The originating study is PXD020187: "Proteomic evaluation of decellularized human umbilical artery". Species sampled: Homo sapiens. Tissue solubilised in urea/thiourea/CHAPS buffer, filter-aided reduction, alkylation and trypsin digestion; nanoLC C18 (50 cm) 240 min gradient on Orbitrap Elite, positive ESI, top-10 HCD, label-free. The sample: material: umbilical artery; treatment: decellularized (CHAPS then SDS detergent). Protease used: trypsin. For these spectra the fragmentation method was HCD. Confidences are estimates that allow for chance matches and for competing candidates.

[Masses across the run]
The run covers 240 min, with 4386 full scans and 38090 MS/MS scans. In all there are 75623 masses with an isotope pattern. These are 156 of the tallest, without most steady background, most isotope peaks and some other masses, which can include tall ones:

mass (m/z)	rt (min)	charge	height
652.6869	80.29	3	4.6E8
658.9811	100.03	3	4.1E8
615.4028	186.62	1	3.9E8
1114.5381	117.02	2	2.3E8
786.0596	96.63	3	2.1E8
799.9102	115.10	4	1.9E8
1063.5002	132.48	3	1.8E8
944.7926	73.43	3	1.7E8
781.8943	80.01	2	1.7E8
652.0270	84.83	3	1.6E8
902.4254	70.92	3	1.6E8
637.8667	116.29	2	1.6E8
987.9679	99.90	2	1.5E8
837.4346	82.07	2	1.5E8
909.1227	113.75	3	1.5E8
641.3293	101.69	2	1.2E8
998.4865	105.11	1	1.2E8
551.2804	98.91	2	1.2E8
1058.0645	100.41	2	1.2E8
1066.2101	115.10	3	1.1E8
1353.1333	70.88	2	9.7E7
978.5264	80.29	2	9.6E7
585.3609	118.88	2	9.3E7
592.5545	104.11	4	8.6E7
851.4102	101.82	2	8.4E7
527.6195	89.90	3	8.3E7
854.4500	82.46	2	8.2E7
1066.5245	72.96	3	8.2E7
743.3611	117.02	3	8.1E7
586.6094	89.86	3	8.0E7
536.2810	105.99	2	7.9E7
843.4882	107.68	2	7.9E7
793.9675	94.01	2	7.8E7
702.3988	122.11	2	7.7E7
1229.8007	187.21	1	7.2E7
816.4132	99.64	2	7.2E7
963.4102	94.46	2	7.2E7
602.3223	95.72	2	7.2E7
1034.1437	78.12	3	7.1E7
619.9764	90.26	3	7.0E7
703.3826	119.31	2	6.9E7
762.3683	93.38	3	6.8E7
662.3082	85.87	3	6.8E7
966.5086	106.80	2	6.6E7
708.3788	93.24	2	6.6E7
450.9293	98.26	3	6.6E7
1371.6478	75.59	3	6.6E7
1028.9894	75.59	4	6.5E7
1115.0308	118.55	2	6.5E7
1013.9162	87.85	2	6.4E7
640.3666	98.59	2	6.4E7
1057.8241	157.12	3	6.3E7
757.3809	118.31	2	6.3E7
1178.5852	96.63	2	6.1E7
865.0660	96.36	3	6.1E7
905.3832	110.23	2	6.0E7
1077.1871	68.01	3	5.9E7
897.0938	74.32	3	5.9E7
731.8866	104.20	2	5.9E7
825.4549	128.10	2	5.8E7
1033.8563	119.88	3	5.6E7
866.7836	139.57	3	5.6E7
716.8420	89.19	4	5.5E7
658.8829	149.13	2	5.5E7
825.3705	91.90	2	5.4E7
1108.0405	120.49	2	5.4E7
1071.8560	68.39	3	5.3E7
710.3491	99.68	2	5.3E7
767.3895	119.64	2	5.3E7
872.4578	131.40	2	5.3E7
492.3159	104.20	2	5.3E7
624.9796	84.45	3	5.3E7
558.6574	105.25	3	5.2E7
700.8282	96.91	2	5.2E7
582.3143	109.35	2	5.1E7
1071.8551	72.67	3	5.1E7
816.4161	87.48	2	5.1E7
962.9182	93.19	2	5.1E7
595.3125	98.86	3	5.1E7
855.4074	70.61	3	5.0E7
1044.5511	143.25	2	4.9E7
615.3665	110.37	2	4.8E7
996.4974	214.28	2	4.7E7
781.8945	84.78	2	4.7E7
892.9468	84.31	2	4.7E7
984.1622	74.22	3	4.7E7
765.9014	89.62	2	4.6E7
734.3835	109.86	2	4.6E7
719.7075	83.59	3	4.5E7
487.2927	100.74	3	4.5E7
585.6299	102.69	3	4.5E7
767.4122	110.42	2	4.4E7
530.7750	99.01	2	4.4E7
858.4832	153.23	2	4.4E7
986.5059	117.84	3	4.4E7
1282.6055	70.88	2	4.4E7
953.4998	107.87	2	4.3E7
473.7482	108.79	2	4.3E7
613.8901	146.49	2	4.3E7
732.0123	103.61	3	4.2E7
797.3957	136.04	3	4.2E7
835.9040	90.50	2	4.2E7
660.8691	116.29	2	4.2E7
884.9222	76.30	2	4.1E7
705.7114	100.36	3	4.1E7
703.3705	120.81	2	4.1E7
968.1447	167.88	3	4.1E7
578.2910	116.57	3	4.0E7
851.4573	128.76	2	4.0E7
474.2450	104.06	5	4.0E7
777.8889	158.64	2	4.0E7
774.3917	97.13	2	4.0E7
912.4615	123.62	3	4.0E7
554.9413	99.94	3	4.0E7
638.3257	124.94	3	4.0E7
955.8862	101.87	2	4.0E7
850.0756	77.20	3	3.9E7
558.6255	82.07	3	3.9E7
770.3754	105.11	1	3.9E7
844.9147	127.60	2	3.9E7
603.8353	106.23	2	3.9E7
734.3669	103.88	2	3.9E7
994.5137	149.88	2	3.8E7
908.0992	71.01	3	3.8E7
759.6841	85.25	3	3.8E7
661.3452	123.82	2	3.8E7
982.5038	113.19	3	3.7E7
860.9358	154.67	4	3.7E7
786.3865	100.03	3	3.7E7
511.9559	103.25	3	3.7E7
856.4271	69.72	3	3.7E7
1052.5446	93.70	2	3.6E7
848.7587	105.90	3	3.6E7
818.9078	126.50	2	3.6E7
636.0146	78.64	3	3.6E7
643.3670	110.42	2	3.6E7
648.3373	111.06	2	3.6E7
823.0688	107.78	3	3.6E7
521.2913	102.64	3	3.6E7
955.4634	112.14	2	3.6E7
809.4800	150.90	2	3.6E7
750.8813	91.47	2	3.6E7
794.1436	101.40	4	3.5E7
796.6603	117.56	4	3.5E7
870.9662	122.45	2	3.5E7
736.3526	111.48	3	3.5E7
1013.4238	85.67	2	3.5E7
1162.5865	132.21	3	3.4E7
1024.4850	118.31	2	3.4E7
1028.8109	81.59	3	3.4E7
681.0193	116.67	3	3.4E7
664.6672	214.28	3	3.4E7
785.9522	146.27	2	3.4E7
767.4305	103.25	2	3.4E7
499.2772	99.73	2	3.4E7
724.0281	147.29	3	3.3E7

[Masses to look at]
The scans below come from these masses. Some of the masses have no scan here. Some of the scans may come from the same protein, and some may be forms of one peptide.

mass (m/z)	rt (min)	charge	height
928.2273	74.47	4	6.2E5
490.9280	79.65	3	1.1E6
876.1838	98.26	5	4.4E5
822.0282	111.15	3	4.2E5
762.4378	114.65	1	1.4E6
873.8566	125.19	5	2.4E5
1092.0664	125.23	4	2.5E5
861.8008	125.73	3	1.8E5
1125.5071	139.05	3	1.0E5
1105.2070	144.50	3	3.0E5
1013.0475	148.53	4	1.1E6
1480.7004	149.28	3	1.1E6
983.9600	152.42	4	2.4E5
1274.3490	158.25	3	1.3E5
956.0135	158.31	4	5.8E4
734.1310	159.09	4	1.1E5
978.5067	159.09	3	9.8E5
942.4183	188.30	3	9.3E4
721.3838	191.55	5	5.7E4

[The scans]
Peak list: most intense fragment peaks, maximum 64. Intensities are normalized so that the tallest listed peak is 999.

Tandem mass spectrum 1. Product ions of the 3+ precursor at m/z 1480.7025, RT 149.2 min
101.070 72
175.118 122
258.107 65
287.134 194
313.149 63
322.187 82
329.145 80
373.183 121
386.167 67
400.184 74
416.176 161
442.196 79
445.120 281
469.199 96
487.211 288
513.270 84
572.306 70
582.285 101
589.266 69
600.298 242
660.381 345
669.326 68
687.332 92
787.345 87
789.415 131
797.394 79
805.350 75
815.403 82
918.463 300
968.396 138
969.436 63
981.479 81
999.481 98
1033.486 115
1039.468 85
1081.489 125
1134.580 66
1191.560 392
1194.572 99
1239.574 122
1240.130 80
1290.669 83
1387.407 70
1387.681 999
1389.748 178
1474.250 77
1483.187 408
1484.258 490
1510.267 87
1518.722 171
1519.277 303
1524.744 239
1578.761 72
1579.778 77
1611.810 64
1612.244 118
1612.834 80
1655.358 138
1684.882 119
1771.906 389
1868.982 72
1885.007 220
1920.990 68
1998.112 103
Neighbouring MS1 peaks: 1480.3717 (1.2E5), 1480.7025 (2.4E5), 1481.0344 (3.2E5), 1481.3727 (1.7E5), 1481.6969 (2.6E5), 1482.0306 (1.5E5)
Best candidate: TGQEALSQTTISWAPFQDTSEYIISC[Carbamidomethyl]HPVGTDEEPLQFR via the M+1 peak 0.90
Fragment matches:
101.070 72 Q immonium
175.118 122 y1
258.107 65 int(QE)
287.134 194 b3
313.149 63 unknown
322.187 82 y2
329.145 80 int(QEA)
373.183 121 int(PFQ)
386.167 67 int(GQEA)
400.184 74 unknown
416.176 161 b4
442.196 79 unknown
445.120 281 unknown
469.199 96 b5-H2O
487.211 288 b5
513.270 84 unknown
572.306 70 a6
582.285 101 b6-H2O
589.266 69 int(PFQDT)
600.298 242 b6
660.381 345 y5
669.326 68 b7-H2O
687.332 92 b7
787.345 87 unknown
789.415 131 y6
797.394 79 unknown
805.350 75 unknown
815.403 82 unknown
918.463 300 y7
968.396 138 unknown
969.436 63 unknown
981.479 81 unknown
999.481 98 y17 2+
1033.486 115 y8
1039.468 85 unknown
1081.489 125 unknown
1134.580 66 unknown
1191.560 392 y10
1194.572 99 unknown
1239.574 122 y21 2+
1240.130 80 unknown
1290.669 83 unknown
1387.407 70 unknown
1387.681 999 y12
1389.748 178 unknown
1474.250 77 unknown
1483.187 408 y25 2+
1484.258 490 unknown
1510.267 87 unknown
1518.722 171 y26 2+
1519.277 303 unknown
1524.744 239 y13
1578.761 72 unknown
1579.778 77 unknown
1611.810 64 unknown
1612.244 118 unknown
1612.834 80 unknown
1655.358 138 unknown
1684.882 119 unknown
1771.906 389 unknown
1868.982 72 unknown
1885.007 220 unknown
1920.990 68 unknown
1998.112 103 unknown

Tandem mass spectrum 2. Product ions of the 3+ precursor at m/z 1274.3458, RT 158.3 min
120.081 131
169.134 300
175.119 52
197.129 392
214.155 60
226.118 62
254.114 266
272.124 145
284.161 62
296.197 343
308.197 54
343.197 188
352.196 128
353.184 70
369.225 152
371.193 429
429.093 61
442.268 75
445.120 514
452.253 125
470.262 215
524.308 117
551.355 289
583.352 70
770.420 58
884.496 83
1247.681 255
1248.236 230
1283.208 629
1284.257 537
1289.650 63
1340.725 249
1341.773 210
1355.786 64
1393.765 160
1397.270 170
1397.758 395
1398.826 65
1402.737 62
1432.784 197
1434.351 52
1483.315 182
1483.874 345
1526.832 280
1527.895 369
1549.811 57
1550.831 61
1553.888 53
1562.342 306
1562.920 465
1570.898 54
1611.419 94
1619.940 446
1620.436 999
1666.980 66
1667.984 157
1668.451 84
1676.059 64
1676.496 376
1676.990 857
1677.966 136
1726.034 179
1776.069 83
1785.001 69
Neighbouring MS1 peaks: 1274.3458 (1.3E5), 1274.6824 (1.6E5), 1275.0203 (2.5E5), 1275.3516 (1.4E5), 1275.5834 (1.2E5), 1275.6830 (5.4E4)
Best candidate: SSPVVIDASTAIDAPSNLRFLATTPNSLLVSWQPPR 0.90
Fragment matches:
120.081 131 F immonium
169.134 300 unknown
175.119 52 y1
197.129 392 unknown
214.155 60 unknown
226.118 62 unknown
254.114 266 b3-H2O
272.124 145 b3
284.161 62 int(SPV)
296.197 343 int(PVV)
308.197 54 unknown
343.197 188 a4
352.196 128 y3-NH3
353.184 70 b4-H2O
369.225 152 y3
371.193 429 b4
429.093 61 unknown
442.268 75 a5
445.120 514 unknown
452.253 125 b5-H2O
470.262 215 b5
524.308 117 int(PVVID)
551.355 289 unknown
583.352 70 b6
770.420 58 unknown
884.496 83 unknown
1247.681 255 y22 2+
1248.236 230 unknown
1283.208 629 y23 2+
1284.257 537 unknown
1289.650 63 unknown
1340.725 249 y24 2+
1341.773 210 unknown
1355.786 64 unknown
1393.765 160 y12
1397.270 170 y25 2+
1397.758 395 y25 2+ isotope
1398.826 65 unknown
1402.737 62 unknown
1432.784 197 y26 2+
1434.351 52 unknown
1483.315 182 y27 2+
1483.874 345 unknown
1526.832 280 y28 2+
1527.895 369 unknown
1549.811 57 unknown
1550.831 61 unknown
1553.888 53 unknown
1562.342 306 y29 2+
1562.920 465 unknown
1570.898 54 unknown
1611.419 94 unknown
1619.940 446 unknown
1620.436 999 unknown
1666.980 66 unknown
1667.984 157 unknown
1668.451 84 unknown
1676.059 64 unknown
1676.496 376 unknown
1676.990 857 unknown
1677.966 136 unknown
1726.034 179 unknown
1776.069 83 unknown
1785.001 69 unknown

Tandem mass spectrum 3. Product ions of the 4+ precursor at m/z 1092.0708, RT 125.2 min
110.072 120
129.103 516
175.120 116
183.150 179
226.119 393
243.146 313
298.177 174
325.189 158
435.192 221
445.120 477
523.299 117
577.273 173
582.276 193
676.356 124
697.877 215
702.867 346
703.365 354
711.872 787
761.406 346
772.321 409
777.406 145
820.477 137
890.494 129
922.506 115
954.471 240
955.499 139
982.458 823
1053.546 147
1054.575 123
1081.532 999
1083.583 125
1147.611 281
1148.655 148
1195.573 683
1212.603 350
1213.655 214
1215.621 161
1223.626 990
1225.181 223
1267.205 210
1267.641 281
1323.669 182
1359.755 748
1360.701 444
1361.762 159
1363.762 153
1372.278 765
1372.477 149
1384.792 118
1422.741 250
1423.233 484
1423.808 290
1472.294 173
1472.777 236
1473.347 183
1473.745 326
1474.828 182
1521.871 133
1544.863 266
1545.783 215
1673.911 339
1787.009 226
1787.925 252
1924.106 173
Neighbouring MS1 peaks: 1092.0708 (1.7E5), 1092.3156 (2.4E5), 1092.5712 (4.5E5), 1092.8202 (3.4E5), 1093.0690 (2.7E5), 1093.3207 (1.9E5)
Best candidate: DGQERDAPIVNKVVTPLSPPTNLHLEANPDTGVLTVSWER 0.90
Fragment matches:
110.072 120 H immonium
129.103 516 unknown
175.120 116 y1
183.150 179 unknown
226.119 393 unknown
243.146 313 int(NK)
298.177 174 int(VTP)
325.189 158 unknown
435.192 221 b8 2+
445.120 477 unknown
523.299 117 unknown
577.273 173 y4
582.276 193 unknown
676.356 124 unknown
697.877 215 unknown
702.867 346 b13-H2O 2+
703.365 354 b13-NH3 2+
711.872 787 b13 2+
761.406 346 b14 2+
772.321 409 b7
777.406 145 unknown
820.477 137 unknown
890.494 129 unknown
922.506 115 unknown
954.471 240 a9
955.499 139 unknown
982.458 823 b9
1053.546 147 a10
1054.575 123 unknown
1081.532 999 b10
1083.583 125 unknown
1147.611 281 y10
1148.655 148 unknown
1195.573 683 b11
1212.603 350 unknown
1213.655 214 unknown
1215.621 161 unknown
1223.626 990 y22 2+
1225.181 223 unknown
1267.205 210 unknown
1267.641 281 unknown
1323.669 182 b12
1359.755 748 unknown
1360.701 444 unknown
1361.762 159 unknown
1363.762 153 unknown
1372.278 765 unknown
1372.477 149 unknown
1384.792 118 unknown
1422.741 250 b13
1423.233 484 unknown
1423.808 290 unknown
1472.294 173 unknown
1472.777 236 unknown
1473.347 183 unknown
1473.745 326 y13
1474.828 182 unknown
1521.871 133 unknown
1544.863 266 unknown
1545.783 215 unknown
1673.911 339 unknown
1787.009 226 unknown
1787.925 252 unknown
1924.106 173 unknown

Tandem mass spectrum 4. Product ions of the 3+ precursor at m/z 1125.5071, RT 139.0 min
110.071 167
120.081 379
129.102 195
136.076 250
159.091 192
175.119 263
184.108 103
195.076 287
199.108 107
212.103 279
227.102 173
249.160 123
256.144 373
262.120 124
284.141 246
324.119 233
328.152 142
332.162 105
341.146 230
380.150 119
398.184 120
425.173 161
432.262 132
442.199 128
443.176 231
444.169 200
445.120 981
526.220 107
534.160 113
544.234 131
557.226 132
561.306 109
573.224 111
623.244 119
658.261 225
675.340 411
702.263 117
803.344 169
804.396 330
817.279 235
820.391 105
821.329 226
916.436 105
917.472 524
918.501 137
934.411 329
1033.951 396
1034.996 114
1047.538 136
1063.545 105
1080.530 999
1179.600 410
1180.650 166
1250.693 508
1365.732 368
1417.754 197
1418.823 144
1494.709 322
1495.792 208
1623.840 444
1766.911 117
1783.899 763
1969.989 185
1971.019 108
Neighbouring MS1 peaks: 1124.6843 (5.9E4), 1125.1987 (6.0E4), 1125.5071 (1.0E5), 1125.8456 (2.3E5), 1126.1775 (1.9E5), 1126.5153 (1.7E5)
Best candidate: not identified

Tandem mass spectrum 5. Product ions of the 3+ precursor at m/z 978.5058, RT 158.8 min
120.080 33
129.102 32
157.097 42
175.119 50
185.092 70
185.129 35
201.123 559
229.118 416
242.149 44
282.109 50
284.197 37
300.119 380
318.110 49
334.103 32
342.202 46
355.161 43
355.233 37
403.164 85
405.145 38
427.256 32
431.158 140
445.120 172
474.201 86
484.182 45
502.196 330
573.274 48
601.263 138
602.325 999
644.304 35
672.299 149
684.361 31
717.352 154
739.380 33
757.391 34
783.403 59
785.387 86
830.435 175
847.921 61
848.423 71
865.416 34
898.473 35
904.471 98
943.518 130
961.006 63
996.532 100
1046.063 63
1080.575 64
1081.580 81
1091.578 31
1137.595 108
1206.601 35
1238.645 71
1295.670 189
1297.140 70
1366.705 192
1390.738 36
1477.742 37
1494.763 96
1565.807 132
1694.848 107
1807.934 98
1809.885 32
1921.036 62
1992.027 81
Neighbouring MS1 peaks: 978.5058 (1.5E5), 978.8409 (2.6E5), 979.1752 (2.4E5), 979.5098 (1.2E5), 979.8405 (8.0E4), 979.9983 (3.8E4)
Best candidate: DLLPSDMAVALLEAQAGTGHIIDPATSAR 0.99
Fragment matches:
120.080 33 unknown
129.102 32 unknown
157.097 42 int(PS-CO)
175.119 50 y1
185.092 70 int(PS)
185.129 35 int(AL)
201.123 559 a2
229.118 416 b2
242.149 44 int(AVA)
282.109 50 int(PSD-H2O)
284.197 37 int(VAL)
300.119 380 int(PSD)
318.110 49 int(DMA)
334.103 32 int(SDM)
342.202 46 b3
355.161 43 unknown
355.233 37 int(AVAL)
403.164 85 unknown
405.145 38 int(SDMA)
427.256 32 int(ALLE)
431.158 140 int(PSDM)
445.120 172 unknown
474.201 86 unknown
484.182 45 unknown
502.196 330 int(PSDMA)
573.274 48 unknown
601.263 138 int(PSDMAV)
602.325 999 y6
644.304 35 unknown
672.299 149 unknown
684.361 31 unknown
717.352 154 y7
739.380 33 y15-NH3 2+
757.391 34 unknown
783.403 59 y16 2+
785.387 86 unknown
830.435 175 y8
847.921 61 y17 2+
848.423 71 y17 2+ isotope
865.416 34 unknown
898.473 35 unknown
904.471 98 y18 2+
943.518 130 y9
961.006 63 y19 2+
996.532 100 y20 2+
1046.063 63 y21 2+
1080.575 64 y10
1081.580 81 y22 2+
1091.578 31 unknown
1137.595 108 y11
1206.601 35 b24-NH3 2+
1238.645 71 y12
1295.670 189 y13
1297.140 70 unknown
1366.705 192 y14
1390.738 36 unknown
1477.742 37 y15-NH3
1494.763 96 y15
1565.807 132 y16
1694.848 107 y17
1807.934 98 y18
1809.885 32 unknown
1921.036 62 unknown
1992.027 81 unknown

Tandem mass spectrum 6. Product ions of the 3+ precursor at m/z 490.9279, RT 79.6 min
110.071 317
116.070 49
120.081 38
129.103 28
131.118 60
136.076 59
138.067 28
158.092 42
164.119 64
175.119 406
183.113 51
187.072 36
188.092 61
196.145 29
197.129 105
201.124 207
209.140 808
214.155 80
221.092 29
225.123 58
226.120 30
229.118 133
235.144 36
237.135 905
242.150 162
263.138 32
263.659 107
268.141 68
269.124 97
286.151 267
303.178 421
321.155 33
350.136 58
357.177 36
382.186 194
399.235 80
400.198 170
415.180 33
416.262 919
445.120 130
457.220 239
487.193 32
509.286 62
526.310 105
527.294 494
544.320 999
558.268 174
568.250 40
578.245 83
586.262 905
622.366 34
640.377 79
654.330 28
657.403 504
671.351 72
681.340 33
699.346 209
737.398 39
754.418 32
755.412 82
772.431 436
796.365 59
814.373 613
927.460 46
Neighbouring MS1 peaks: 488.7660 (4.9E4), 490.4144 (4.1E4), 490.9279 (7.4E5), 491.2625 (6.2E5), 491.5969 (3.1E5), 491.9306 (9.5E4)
Best candidate: no confident match

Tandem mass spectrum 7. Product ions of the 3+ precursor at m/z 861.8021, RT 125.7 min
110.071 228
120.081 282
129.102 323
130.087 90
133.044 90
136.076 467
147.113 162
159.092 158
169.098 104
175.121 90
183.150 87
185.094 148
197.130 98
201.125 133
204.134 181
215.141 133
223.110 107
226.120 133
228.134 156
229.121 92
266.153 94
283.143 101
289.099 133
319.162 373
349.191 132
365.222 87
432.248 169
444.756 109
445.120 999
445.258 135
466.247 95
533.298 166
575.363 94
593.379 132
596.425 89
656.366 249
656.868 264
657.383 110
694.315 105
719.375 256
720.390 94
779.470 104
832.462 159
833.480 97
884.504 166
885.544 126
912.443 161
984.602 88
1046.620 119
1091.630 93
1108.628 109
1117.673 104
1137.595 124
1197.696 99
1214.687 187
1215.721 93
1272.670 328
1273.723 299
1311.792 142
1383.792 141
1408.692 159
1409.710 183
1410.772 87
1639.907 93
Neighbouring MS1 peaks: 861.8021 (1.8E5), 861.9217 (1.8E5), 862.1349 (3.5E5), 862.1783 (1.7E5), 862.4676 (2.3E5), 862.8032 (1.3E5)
Best candidate: KLLLQC[Carbamidomethyl]QVSSDPPATIIWTLN[Deamidated]GK 0.99
Fragment matches:
110.071 228 unknown
120.081 282 unknown
129.102 323 y1-H2O
130.087 90 y1-NH3
133.044 90 C(cam) immonium
136.076 467 unknown
147.113 162 y1
159.092 158 W immonium
169.098 104 unknown
175.121 90 unknown
183.150 87 unknown
185.094 148 unknown
197.130 98 unknown
201.125 133 unknown
204.134 181 y2
215.141 133 unknown
223.110 107 unknown
226.120 133 unknown
228.134 156 unknown
229.121 92 unknown
266.153 94 int(PPA)
283.143 101 unknown
289.099 133 unknown
319.162 373 y3
349.191 132 unknown
365.222 87 unknown
432.248 169 y4
444.756 109 unknown
445.120 999 unknown
445.258 135 unknown
466.247 95 unknown
533.298 166 y5
575.363 94 unknown
593.379 132 int(PPATII)
596.425 89 b5
656.366 249 y12 2+
656.868 264 y12 2+ isotope
657.383 110 unknown
694.315 105 unknown
719.375 256 y6
720.390 94 y6 isotope
779.470 104 unknown
832.462 159 y7
833.480 97 unknown
884.504 166 b7
885.544 126 unknown
912.443 161 unknown
984.602 88 unknown
1046.620 119 unknown
1091.630 93 unknown
1108.628 109 unknown
1117.673 104 unknown
1137.595 124 unknown
1197.696 99 unknown
1214.687 187 y11
1215.721 93 unknown
1272.670 328 b11
1273.723 299 unknown
1311.792 142 unknown
1383.792 141 unknown
1408.692 159 unknown
1409.710 183 unknown
1410.772 87 unknown
1639.907 93 unknown

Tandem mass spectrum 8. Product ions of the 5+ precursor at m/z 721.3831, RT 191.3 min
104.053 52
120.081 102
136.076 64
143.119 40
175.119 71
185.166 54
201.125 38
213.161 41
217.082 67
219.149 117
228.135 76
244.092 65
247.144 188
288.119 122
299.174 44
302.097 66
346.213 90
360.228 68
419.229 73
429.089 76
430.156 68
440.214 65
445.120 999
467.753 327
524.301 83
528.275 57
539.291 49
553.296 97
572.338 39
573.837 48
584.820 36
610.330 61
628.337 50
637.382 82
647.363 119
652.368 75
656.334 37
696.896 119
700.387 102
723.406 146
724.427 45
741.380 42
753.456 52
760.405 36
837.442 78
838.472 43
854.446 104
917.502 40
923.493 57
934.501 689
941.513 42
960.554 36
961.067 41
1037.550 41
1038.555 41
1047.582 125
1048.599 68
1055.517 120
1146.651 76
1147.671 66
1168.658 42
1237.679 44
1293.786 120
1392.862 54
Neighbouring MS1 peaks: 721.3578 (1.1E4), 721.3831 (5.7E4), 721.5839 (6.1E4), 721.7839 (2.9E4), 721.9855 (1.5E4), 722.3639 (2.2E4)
Best candidate: LPENVVAMSNLSEAVQDADLLVFVIPHQFIHR via the M+1 peak 0.85
Fragment matches:
104.053 52 M immonium
120.081 102 F immonium
136.076 64 unknown
143.119 40 unknown
175.119 71 y1
185.166 54 int(LV-CO)
201.125 38 int(LS)
213.161 41 int(LV)
217.082 67 int(SE)
219.149 117 int(VF-CO)
228.135 76 int(NL)
244.092 65 int(EN)
247.144 188 int(VF)
288.119 122 int(SEA)
299.174 44 int(AVQ)
302.097 66 int(DAD)
346.213 90 int(VFV)
360.228 68 int(LVF)
419.229 73 y6 2+
429.089 76 unknown
430.156 68 int(QDAD)
440.214 65 int(PENV)
445.120 999 unknown
467.753 327 y7 2+
524.301 83 y8 2+
528.275 57 unknown
539.291 49 int(PENVV)
553.296 97 b5
572.338 39 y4
573.837 48 y9 2+
584.820 36 unknown
610.330 61 unknown
628.337 50 unknown
637.382 82 unknown
647.363 119 y10 2+
652.368 75 b6
656.334 37 unknown
696.896 119 y11 2+
700.387 102 y5
723.406 146 b7
724.427 45 unknown
741.380 42 unknown
753.456 52 y12 2+
760.405 36 unknown
837.442 78 y6
838.472 43 unknown
854.446 104 b8
917.502 40 unknown
923.493 57 unknown
934.501 689 y7
941.513 42 unknown
960.554 36 y16 2+
961.067 41 y16 2+ isotope
1037.550 41 unknown
1038.555 41 unknown
1047.582 125 y8
1048.599 68 y8 isotope
1055.517 120 b10
1146.651 76 y9
1147.671 66 y9 isotope
1168.658 42 unknown
1237.679 44 unknown
1293.786 120 unknown
1392.862 54 unknown

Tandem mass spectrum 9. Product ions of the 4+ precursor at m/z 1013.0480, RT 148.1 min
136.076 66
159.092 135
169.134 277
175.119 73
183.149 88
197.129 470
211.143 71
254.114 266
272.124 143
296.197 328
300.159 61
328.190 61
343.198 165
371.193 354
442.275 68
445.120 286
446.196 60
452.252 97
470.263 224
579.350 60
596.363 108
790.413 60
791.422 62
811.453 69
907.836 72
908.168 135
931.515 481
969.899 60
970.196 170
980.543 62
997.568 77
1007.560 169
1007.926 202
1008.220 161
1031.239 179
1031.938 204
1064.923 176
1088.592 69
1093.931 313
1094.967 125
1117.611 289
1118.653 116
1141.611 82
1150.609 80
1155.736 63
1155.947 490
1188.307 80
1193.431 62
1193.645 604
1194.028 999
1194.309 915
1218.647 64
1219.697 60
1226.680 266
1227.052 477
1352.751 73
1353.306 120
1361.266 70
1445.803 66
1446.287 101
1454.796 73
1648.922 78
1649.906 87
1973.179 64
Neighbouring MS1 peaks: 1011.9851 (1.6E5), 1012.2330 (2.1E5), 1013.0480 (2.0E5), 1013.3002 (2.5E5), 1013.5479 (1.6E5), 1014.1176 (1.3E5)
Best candidate: SSPVVIDASTAIDAPSNLRFLATTPNSLLVSWQPPRAR via the M+1 peak 0.75 / SSPVVIDASTAIDAPSNLRFLATTPN[Deamidated]SLLVSWQPPRAR 0.05
The 1 Da shift has two readings: isotope or deamidation.
Fragment matches, assuming the first:
136.076 66 unknown
159.092 135 W immonium
169.134 277 int(PV-CO)
175.119 73 y1
183.149 88 unknown
197.129 470 int(PV)
211.143 71 unknown
254.114 266 b3-H2O
272.124 143 b3
296.197 328 int(PVV)
300.159 61 int(IDA)
328.190 61 int(VID)
343.198 165 a4
371.193 354 b4
442.275 68 a5
445.120 286 unknown
446.196 60 unknown
452.252 97 b5-H2O
470.263 224 b5
579.350 60 y5-NH3
596.363 108 y5
790.413 60 unknown
791.422 62 unknown
811.453 69 unknown
907.836 72 y24 3+
908.168 135 y24 3+ isotope
931.515 481 y25 3+
969.899 60 unknown
970.196 170 unknown
980.543 62 unknown
997.568 77 unknown
1007.560 169 y27 3+
1007.926 202 unknown
1008.220 161 unknown
1031.239 179 y28 3+
1031.938 204 unknown
1064.923 176 y29 3+
1088.592 69 unknown
1093.931 313 y30 3+
1094.967 125 unknown
1117.611 289 y31 3+
1118.653 116 unknown
1141.611 82 b12
1150.609 80 unknown
1155.736 63 unknown
1155.947 490 y32 3+
1188.307 80 unknown
1193.431 62 unknown
1193.645 604 y33 3+
1194.028 999 unknown
1194.309 915 unknown
1218.647 64 unknown
1219.697 60 unknown
1226.680 266 y34 3+
1227.052 477 unknown
1352.751 73 y24-NH3 2+
1353.306 120 unknown
1361.266 70 y24 2+
1445.803 66 y26-NH3 2+
1446.287 101 y26-NH3 2+ isotope
1454.796 73 unknown
1648.922 78 unknown
1649.906 87 unknown
1973.179 64 unknown

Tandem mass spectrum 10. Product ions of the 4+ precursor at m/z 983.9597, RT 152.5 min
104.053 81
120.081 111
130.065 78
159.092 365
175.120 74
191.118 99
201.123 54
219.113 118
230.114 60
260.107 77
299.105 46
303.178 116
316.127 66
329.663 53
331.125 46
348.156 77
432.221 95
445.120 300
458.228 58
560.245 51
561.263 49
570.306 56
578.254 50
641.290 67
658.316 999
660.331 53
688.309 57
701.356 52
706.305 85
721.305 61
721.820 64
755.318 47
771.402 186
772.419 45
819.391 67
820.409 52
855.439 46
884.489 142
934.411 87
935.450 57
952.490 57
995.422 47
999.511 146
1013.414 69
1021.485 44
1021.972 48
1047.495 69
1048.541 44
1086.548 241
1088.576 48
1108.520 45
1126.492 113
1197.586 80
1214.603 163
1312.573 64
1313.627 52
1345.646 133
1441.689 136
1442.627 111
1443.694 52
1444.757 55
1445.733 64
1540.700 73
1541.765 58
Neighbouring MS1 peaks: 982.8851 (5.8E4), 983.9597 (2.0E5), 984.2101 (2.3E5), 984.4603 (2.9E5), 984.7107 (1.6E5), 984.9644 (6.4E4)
Best candidate: AFEETQIDIPGGGSHGGSTMSLWEVMQSDLIPEEQR via the M+1 peak 0.90
Fragment matches:
104.053 81 M immonium
120.081 111 F immonium
130.065 78 unknown
159.092 365 W immonium
175.120 74 y1
191.118 99 a2
201.123 54 int(SL)
219.113 118 b2
230.114 60 int(TQ)
260.107 77 int(MQ)
299.105 46 unknown
303.178 116 y2
316.127 66 int(WE)
329.663 53 y5 2+
331.125 46 int(QSD)
348.156 77 b3
432.221 95 y3
445.120 300 unknown
458.228 58 int(TQID)
560.245 51 unknown
561.263 49 y4
570.306 56 unknown
578.254 50 unknown
641.290 67 y5-NH3
658.316 999 y5
660.331 53 unknown
688.309 57 unknown
701.356 52 unknown
706.305 85 b6
721.305 61 unknown
721.820 64 unknown
755.318 47 unknown
771.402 186 y6
772.419 45 y6 isotope
819.391 67 b7
820.409 52 unknown
855.439 46 unknown
884.489 142 y7
934.411 87 b8
935.450 57 unknown
952.490 57 unknown
995.422 47 unknown
999.511 146 y8
1013.414 69 unknown
1021.485 44 unknown
1021.972 48 unknown
1047.495 69 b9
1048.541 44 unknown
1086.548 241 y9
1088.576 48 unknown
1108.520 45 unknown
1126.492 113 unknown
1197.586 80 y10-NH3
1214.603 163 y10
1312.573 64 unknown
1313.627 52 unknown
1345.646 133 y11
1441.689 136 unknown
1442.627 111 unknown
1443.694 52 unknown
1444.757 55 unknown
1445.733 64 unknown
1540.700 73 unknown
1541.765 58 unknown

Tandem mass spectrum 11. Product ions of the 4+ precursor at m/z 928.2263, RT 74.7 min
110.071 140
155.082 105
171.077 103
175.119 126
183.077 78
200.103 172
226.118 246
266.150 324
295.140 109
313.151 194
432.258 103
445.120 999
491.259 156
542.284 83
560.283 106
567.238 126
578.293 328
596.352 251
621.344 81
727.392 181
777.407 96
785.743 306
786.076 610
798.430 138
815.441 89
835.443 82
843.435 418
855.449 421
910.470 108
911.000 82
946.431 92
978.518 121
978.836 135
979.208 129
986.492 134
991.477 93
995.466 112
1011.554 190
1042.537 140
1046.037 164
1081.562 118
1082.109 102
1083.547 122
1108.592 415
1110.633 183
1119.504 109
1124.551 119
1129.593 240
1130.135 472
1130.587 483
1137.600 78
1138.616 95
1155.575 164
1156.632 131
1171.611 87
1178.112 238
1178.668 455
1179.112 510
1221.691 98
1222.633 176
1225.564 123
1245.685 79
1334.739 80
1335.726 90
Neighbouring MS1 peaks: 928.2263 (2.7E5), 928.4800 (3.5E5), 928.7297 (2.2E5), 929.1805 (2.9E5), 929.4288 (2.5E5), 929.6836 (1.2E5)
Best candidate: AQPPAPQSPPAPQSPPAGTLSGLSQTHPSQQHVGLSR via the M+1 peak 0.75 / AQPPAPQSPPAPQSPPAGTLSGLSQ[Deamidated]THPSQQHVGLSR 0.10
The 1 Da shift has two readings: isotope or deamidation.
Fragment matches, assuming the first:
110.071 140 H immonium
155.082 105 unknown
171.077 103 unknown
175.119 126 y1
183.077 78 b2-NH3
200.103 172 b2
226.118 246 int(PAG)
266.150 324 y7 3+
295.140 109 int(PQS-H2O)
313.151 194 int(PQS)
432.258 103 y4
445.120 999 unknown
491.259 156 int(PPAPQ)
542.284 83 unknown
560.283 106 unknown
567.238 126 unknown
578.293 328 int(PPAPQS)
596.352 251 unknown
621.344 81 unknown
727.392 181 unknown
777.407 96 b8
785.743 306 y23 3+
786.076 610 y23 3+ isotope
798.430 138 unknown
815.441 89 unknown
835.443 82 unknown
843.435 418 unknown
855.449 421 unknown
910.470 108 unknown
911.000 82 unknown
946.431 92 unknown
978.518 121 unknown
978.836 135 unknown
979.208 129 unknown
986.492 134 unknown
991.477 93 unknown
995.466 112 unknown
1011.554 190 y9
1042.537 140 b11
1046.037 164 unknown
1081.562 118 unknown
1082.109 102 unknown
1083.547 122 unknown
1108.592 415 y10
1110.633 183 unknown
1119.504 109 unknown
1124.551 119 unknown
1129.593 240 y22 2+
1130.135 472 unknown
1130.587 483 unknown
1137.600 78 unknown
1138.616 95 unknown
1155.575 164 unknown
1156.632 131 unknown
1171.611 87 unknown
1178.112 238 y23 2+
1178.668 455 unknown
1179.112 510 unknown
1221.691 98 unknown
1222.633 176 unknown
1225.564 123 unknown
1245.685 79 unknown
1334.739 80 unknown
1335.726 90 unknown

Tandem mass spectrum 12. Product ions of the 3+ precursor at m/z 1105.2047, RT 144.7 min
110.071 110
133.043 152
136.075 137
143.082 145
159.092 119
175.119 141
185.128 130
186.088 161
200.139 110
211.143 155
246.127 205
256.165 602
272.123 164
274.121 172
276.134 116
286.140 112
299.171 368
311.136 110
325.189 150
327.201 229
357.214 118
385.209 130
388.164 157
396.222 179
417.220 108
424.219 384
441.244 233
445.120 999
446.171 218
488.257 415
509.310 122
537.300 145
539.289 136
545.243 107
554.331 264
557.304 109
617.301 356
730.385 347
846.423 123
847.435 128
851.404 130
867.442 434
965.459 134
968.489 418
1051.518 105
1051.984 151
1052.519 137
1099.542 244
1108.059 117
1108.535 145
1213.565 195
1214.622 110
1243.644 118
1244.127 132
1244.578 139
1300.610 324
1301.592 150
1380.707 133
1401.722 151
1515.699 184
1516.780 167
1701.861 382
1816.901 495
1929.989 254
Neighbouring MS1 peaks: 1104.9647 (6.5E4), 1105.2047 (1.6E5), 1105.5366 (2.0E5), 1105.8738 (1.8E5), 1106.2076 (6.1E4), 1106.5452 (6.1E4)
Best candidate: AALANLC[Carbamidomethyl]IGDVITAIDGENTSNMTHLEAQNR via the M+1 peak 0.85
Fragment matches:
110.071 110 H immonium
133.043 152 C(cam) immonium
136.075 137 unknown
143.082 145 b2
159.092 119 unknown
175.119 141 y1
185.128 130 int(AL)
186.088 161 int(AN)
200.139 110 unknown
211.143 155 unknown
246.127 205 int(LC[Carbamidomethyl]-CO)
256.165 602 b3
272.123 164 int(GDV)
274.121 172 int(LC[Carbamidomethyl])
276.134 116 unknown
286.140 112 int(IGD)
299.171 368 int(LAN)
311.136 110 unknown
325.189 150 unknown
327.201 229 b4
357.214 118 unknown
385.209 130 int(IGDV)
388.164 157 int(NLC[Carbamidomethyl])
396.222 179 unknown
417.220 108 y3
424.219 384 b5-NH3
441.244 233 b5
445.120 999 unknown
446.171 218 int(C[Carbamidomethyl]IGD)
488.257 415 y4
509.310 122 unknown
537.300 145 b6-NH3
539.289 136 unknown
545.243 107 unknown
554.331 264 b6
557.304 109 unknown
617.301 356 y5
730.385 347 y6
846.423 123 unknown
847.435 128 unknown
851.404 130 unknown
867.442 434 y7
965.459 134 unknown
968.489 418 y8
1051.518 105 unknown
1051.984 151 unknown
1052.519 137 unknown
1099.542 244 y9
1108.059 117 unknown
1108.535 145 unknown
1213.565 195 y10
1214.622 110 unknown
1243.644 118 unknown
1244.127 132 unknown
1244.578 139 unknown
1300.610 324 y11
1301.592 150 y11 isotope
1380.707 133 unknown
1401.722 151 unknown
1515.699 184 y13
1516.780 167 unknown
1701.861 382 unknown
1816.901 495 unknown
1929.989 254 unknown

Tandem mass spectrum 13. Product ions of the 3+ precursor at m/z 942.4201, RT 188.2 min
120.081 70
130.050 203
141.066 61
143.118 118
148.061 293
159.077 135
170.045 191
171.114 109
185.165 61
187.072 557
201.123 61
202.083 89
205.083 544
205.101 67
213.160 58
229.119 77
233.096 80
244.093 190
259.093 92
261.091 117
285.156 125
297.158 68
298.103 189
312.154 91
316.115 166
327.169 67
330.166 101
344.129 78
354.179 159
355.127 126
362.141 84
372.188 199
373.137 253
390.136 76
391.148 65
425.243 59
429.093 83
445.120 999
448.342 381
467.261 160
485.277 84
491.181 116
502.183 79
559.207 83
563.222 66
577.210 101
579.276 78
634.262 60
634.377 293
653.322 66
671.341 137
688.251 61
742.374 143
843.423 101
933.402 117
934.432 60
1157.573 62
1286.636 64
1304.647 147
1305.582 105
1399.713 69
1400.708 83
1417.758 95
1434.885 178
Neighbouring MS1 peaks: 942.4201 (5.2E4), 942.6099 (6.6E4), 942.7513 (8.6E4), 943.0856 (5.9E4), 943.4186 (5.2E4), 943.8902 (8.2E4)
Best candidate: AVNSLGEATC[Carbamidomethyl]TAELIVETMEEGEGEGE 0.90
Fragment matches:
120.081 70 unknown
130.050 203 y1-H2O
141.066 61 unknown
143.118 118 a2
148.061 293 y1
159.077 135 unknown
170.045 191 unknown
171.114 109 b2
185.165 61 int(IV-CO)
187.072 557 y2-H2O
201.123 61 int(SL)
202.083 89 int(NS)
205.083 544 y2
205.101 67 int(TM-CO)
213.160 58 int(IV)
229.119 77 int(VE)
233.096 80 int(TM)
244.093 190 int(GEG)
259.093 92 int(EE)
261.091 117 int(ME)
285.156 125 b3
297.158 68 unknown
298.103 189 unknown
312.154 91 int(VET-H2O)
316.115 166 y3-H2O
327.169 67 unknown
330.166 101 int(VET)
344.129 78 int(ETM-H2O)
354.179 159 b4-H2O
355.127 126 unknown
362.141 84 int(ETM)
372.188 199 b4
373.137 253 y4-H2O
390.136 76 int(MEE)
391.148 65 y4
425.243 59 unknown
429.093 83 unknown
445.120 999 unknown
448.342 381 unknown
467.261 160 b5-H2O
485.277 84 b5
491.181 116 int(ETME)
502.183 79 y5-H2O
559.207 83 y6-H2O
563.222 66 unknown
577.210 101 y6
579.276 78 unknown
634.262 60 unknown
634.377 293 unknown
653.322 66 b7-H2O
671.341 137 b7
688.251 61 y7-H2O
742.374 143 b8
843.423 101 b9
933.402 117 unknown
934.432 60 unknown
1157.573 62 unknown
1286.636 64 unknown
1304.647 147 unknown
1305.582 105 unknown
1399.713 69 unknown
1400.708 83 unknown
1417.758 95 unknown
1434.885 178 unknown

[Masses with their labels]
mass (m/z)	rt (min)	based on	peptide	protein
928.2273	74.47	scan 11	AQPPAPQSPPAPQSPPAGTLSGLSQTHPSQQHVGLSR via the M+1 peak (uncertain)	LTBP2
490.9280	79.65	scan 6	unknown	-
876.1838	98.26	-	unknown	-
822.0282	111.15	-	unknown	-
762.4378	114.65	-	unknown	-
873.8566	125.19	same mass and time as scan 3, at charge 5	DGQERDAPIVNKVVTPLSPPTNLHLEANPDTGVLTVSWER	FN1
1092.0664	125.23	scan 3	DGQERDAPIVNKVVTPLSPPTNLHLEANPDTGVLTVSWER	FN1
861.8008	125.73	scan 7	KLLLQC[Carbamidomethyl]QVSSDPPATIIWTLN[Deamidated]GK	MYLK
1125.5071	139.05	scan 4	unknown	-
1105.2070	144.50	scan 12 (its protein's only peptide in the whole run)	AALANLC[Carbamidomethyl]IGDVITAIDGENTSNMTHLEAQNR via the M+1 peak	PDLIM1 (rests on one peptide)
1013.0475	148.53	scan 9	SSPVVIDASTAIDAPSNLRFLATTPNSLLVSWQPPRAR via the M+1 peak (uncertain)	FN1
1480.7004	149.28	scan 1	TGQEALSQTTISWAPFQDTSEYIISC[Carbamidomethyl]HPVGTDEEPLQFR via the M+1 peak	FN1
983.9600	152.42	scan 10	AFEETQIDIPGGGSHGGSTMSLWEVMQSDLIPEEQR via the M+1 peak	PLEC
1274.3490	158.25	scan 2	SSPVVIDASTAIDAPSNLRFLATTPNSLLVSWQPPR	FN1
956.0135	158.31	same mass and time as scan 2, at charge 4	SSPVVIDASTAIDAPSNLRFLATTPNSLLVSWQPPR	FN1
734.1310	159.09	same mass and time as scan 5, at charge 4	DLLPSDMAVALLEAQAGTGHIIDPATSAR	PLEC
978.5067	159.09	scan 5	DLLPSDMAVALLEAQAGTGHIIDPATSAR	PLEC
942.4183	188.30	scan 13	AVNSLGEATC[Carbamidomethyl]TAELIVETMEEGEGEGE	MYLK
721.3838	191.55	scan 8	LPENVVAMSNLSEAVQDADLLVFVIPHQFIHR via the M+1 peak	GPD1L

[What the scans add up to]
- Scans 1, 2, 3 and 9: 4 peptides of Fibronectin (FN1, P02751). These scans cover residues 1158-1197, 1983-2020 and 2202-2240 of its 2477 residues.
- Scans 5 and 10: 2 peptides of Plectin (PLEC, Q15149). These scans cover residues 3184-3212 and 3703-3738 of its 4684 residues.
- Scans 7 and 13: 2 peptides of Myosin light chain kinase, smooth muscle (MYLK, Q15746). These scans cover residues 1114-1136 and 1884-1910 of its 1914 residues.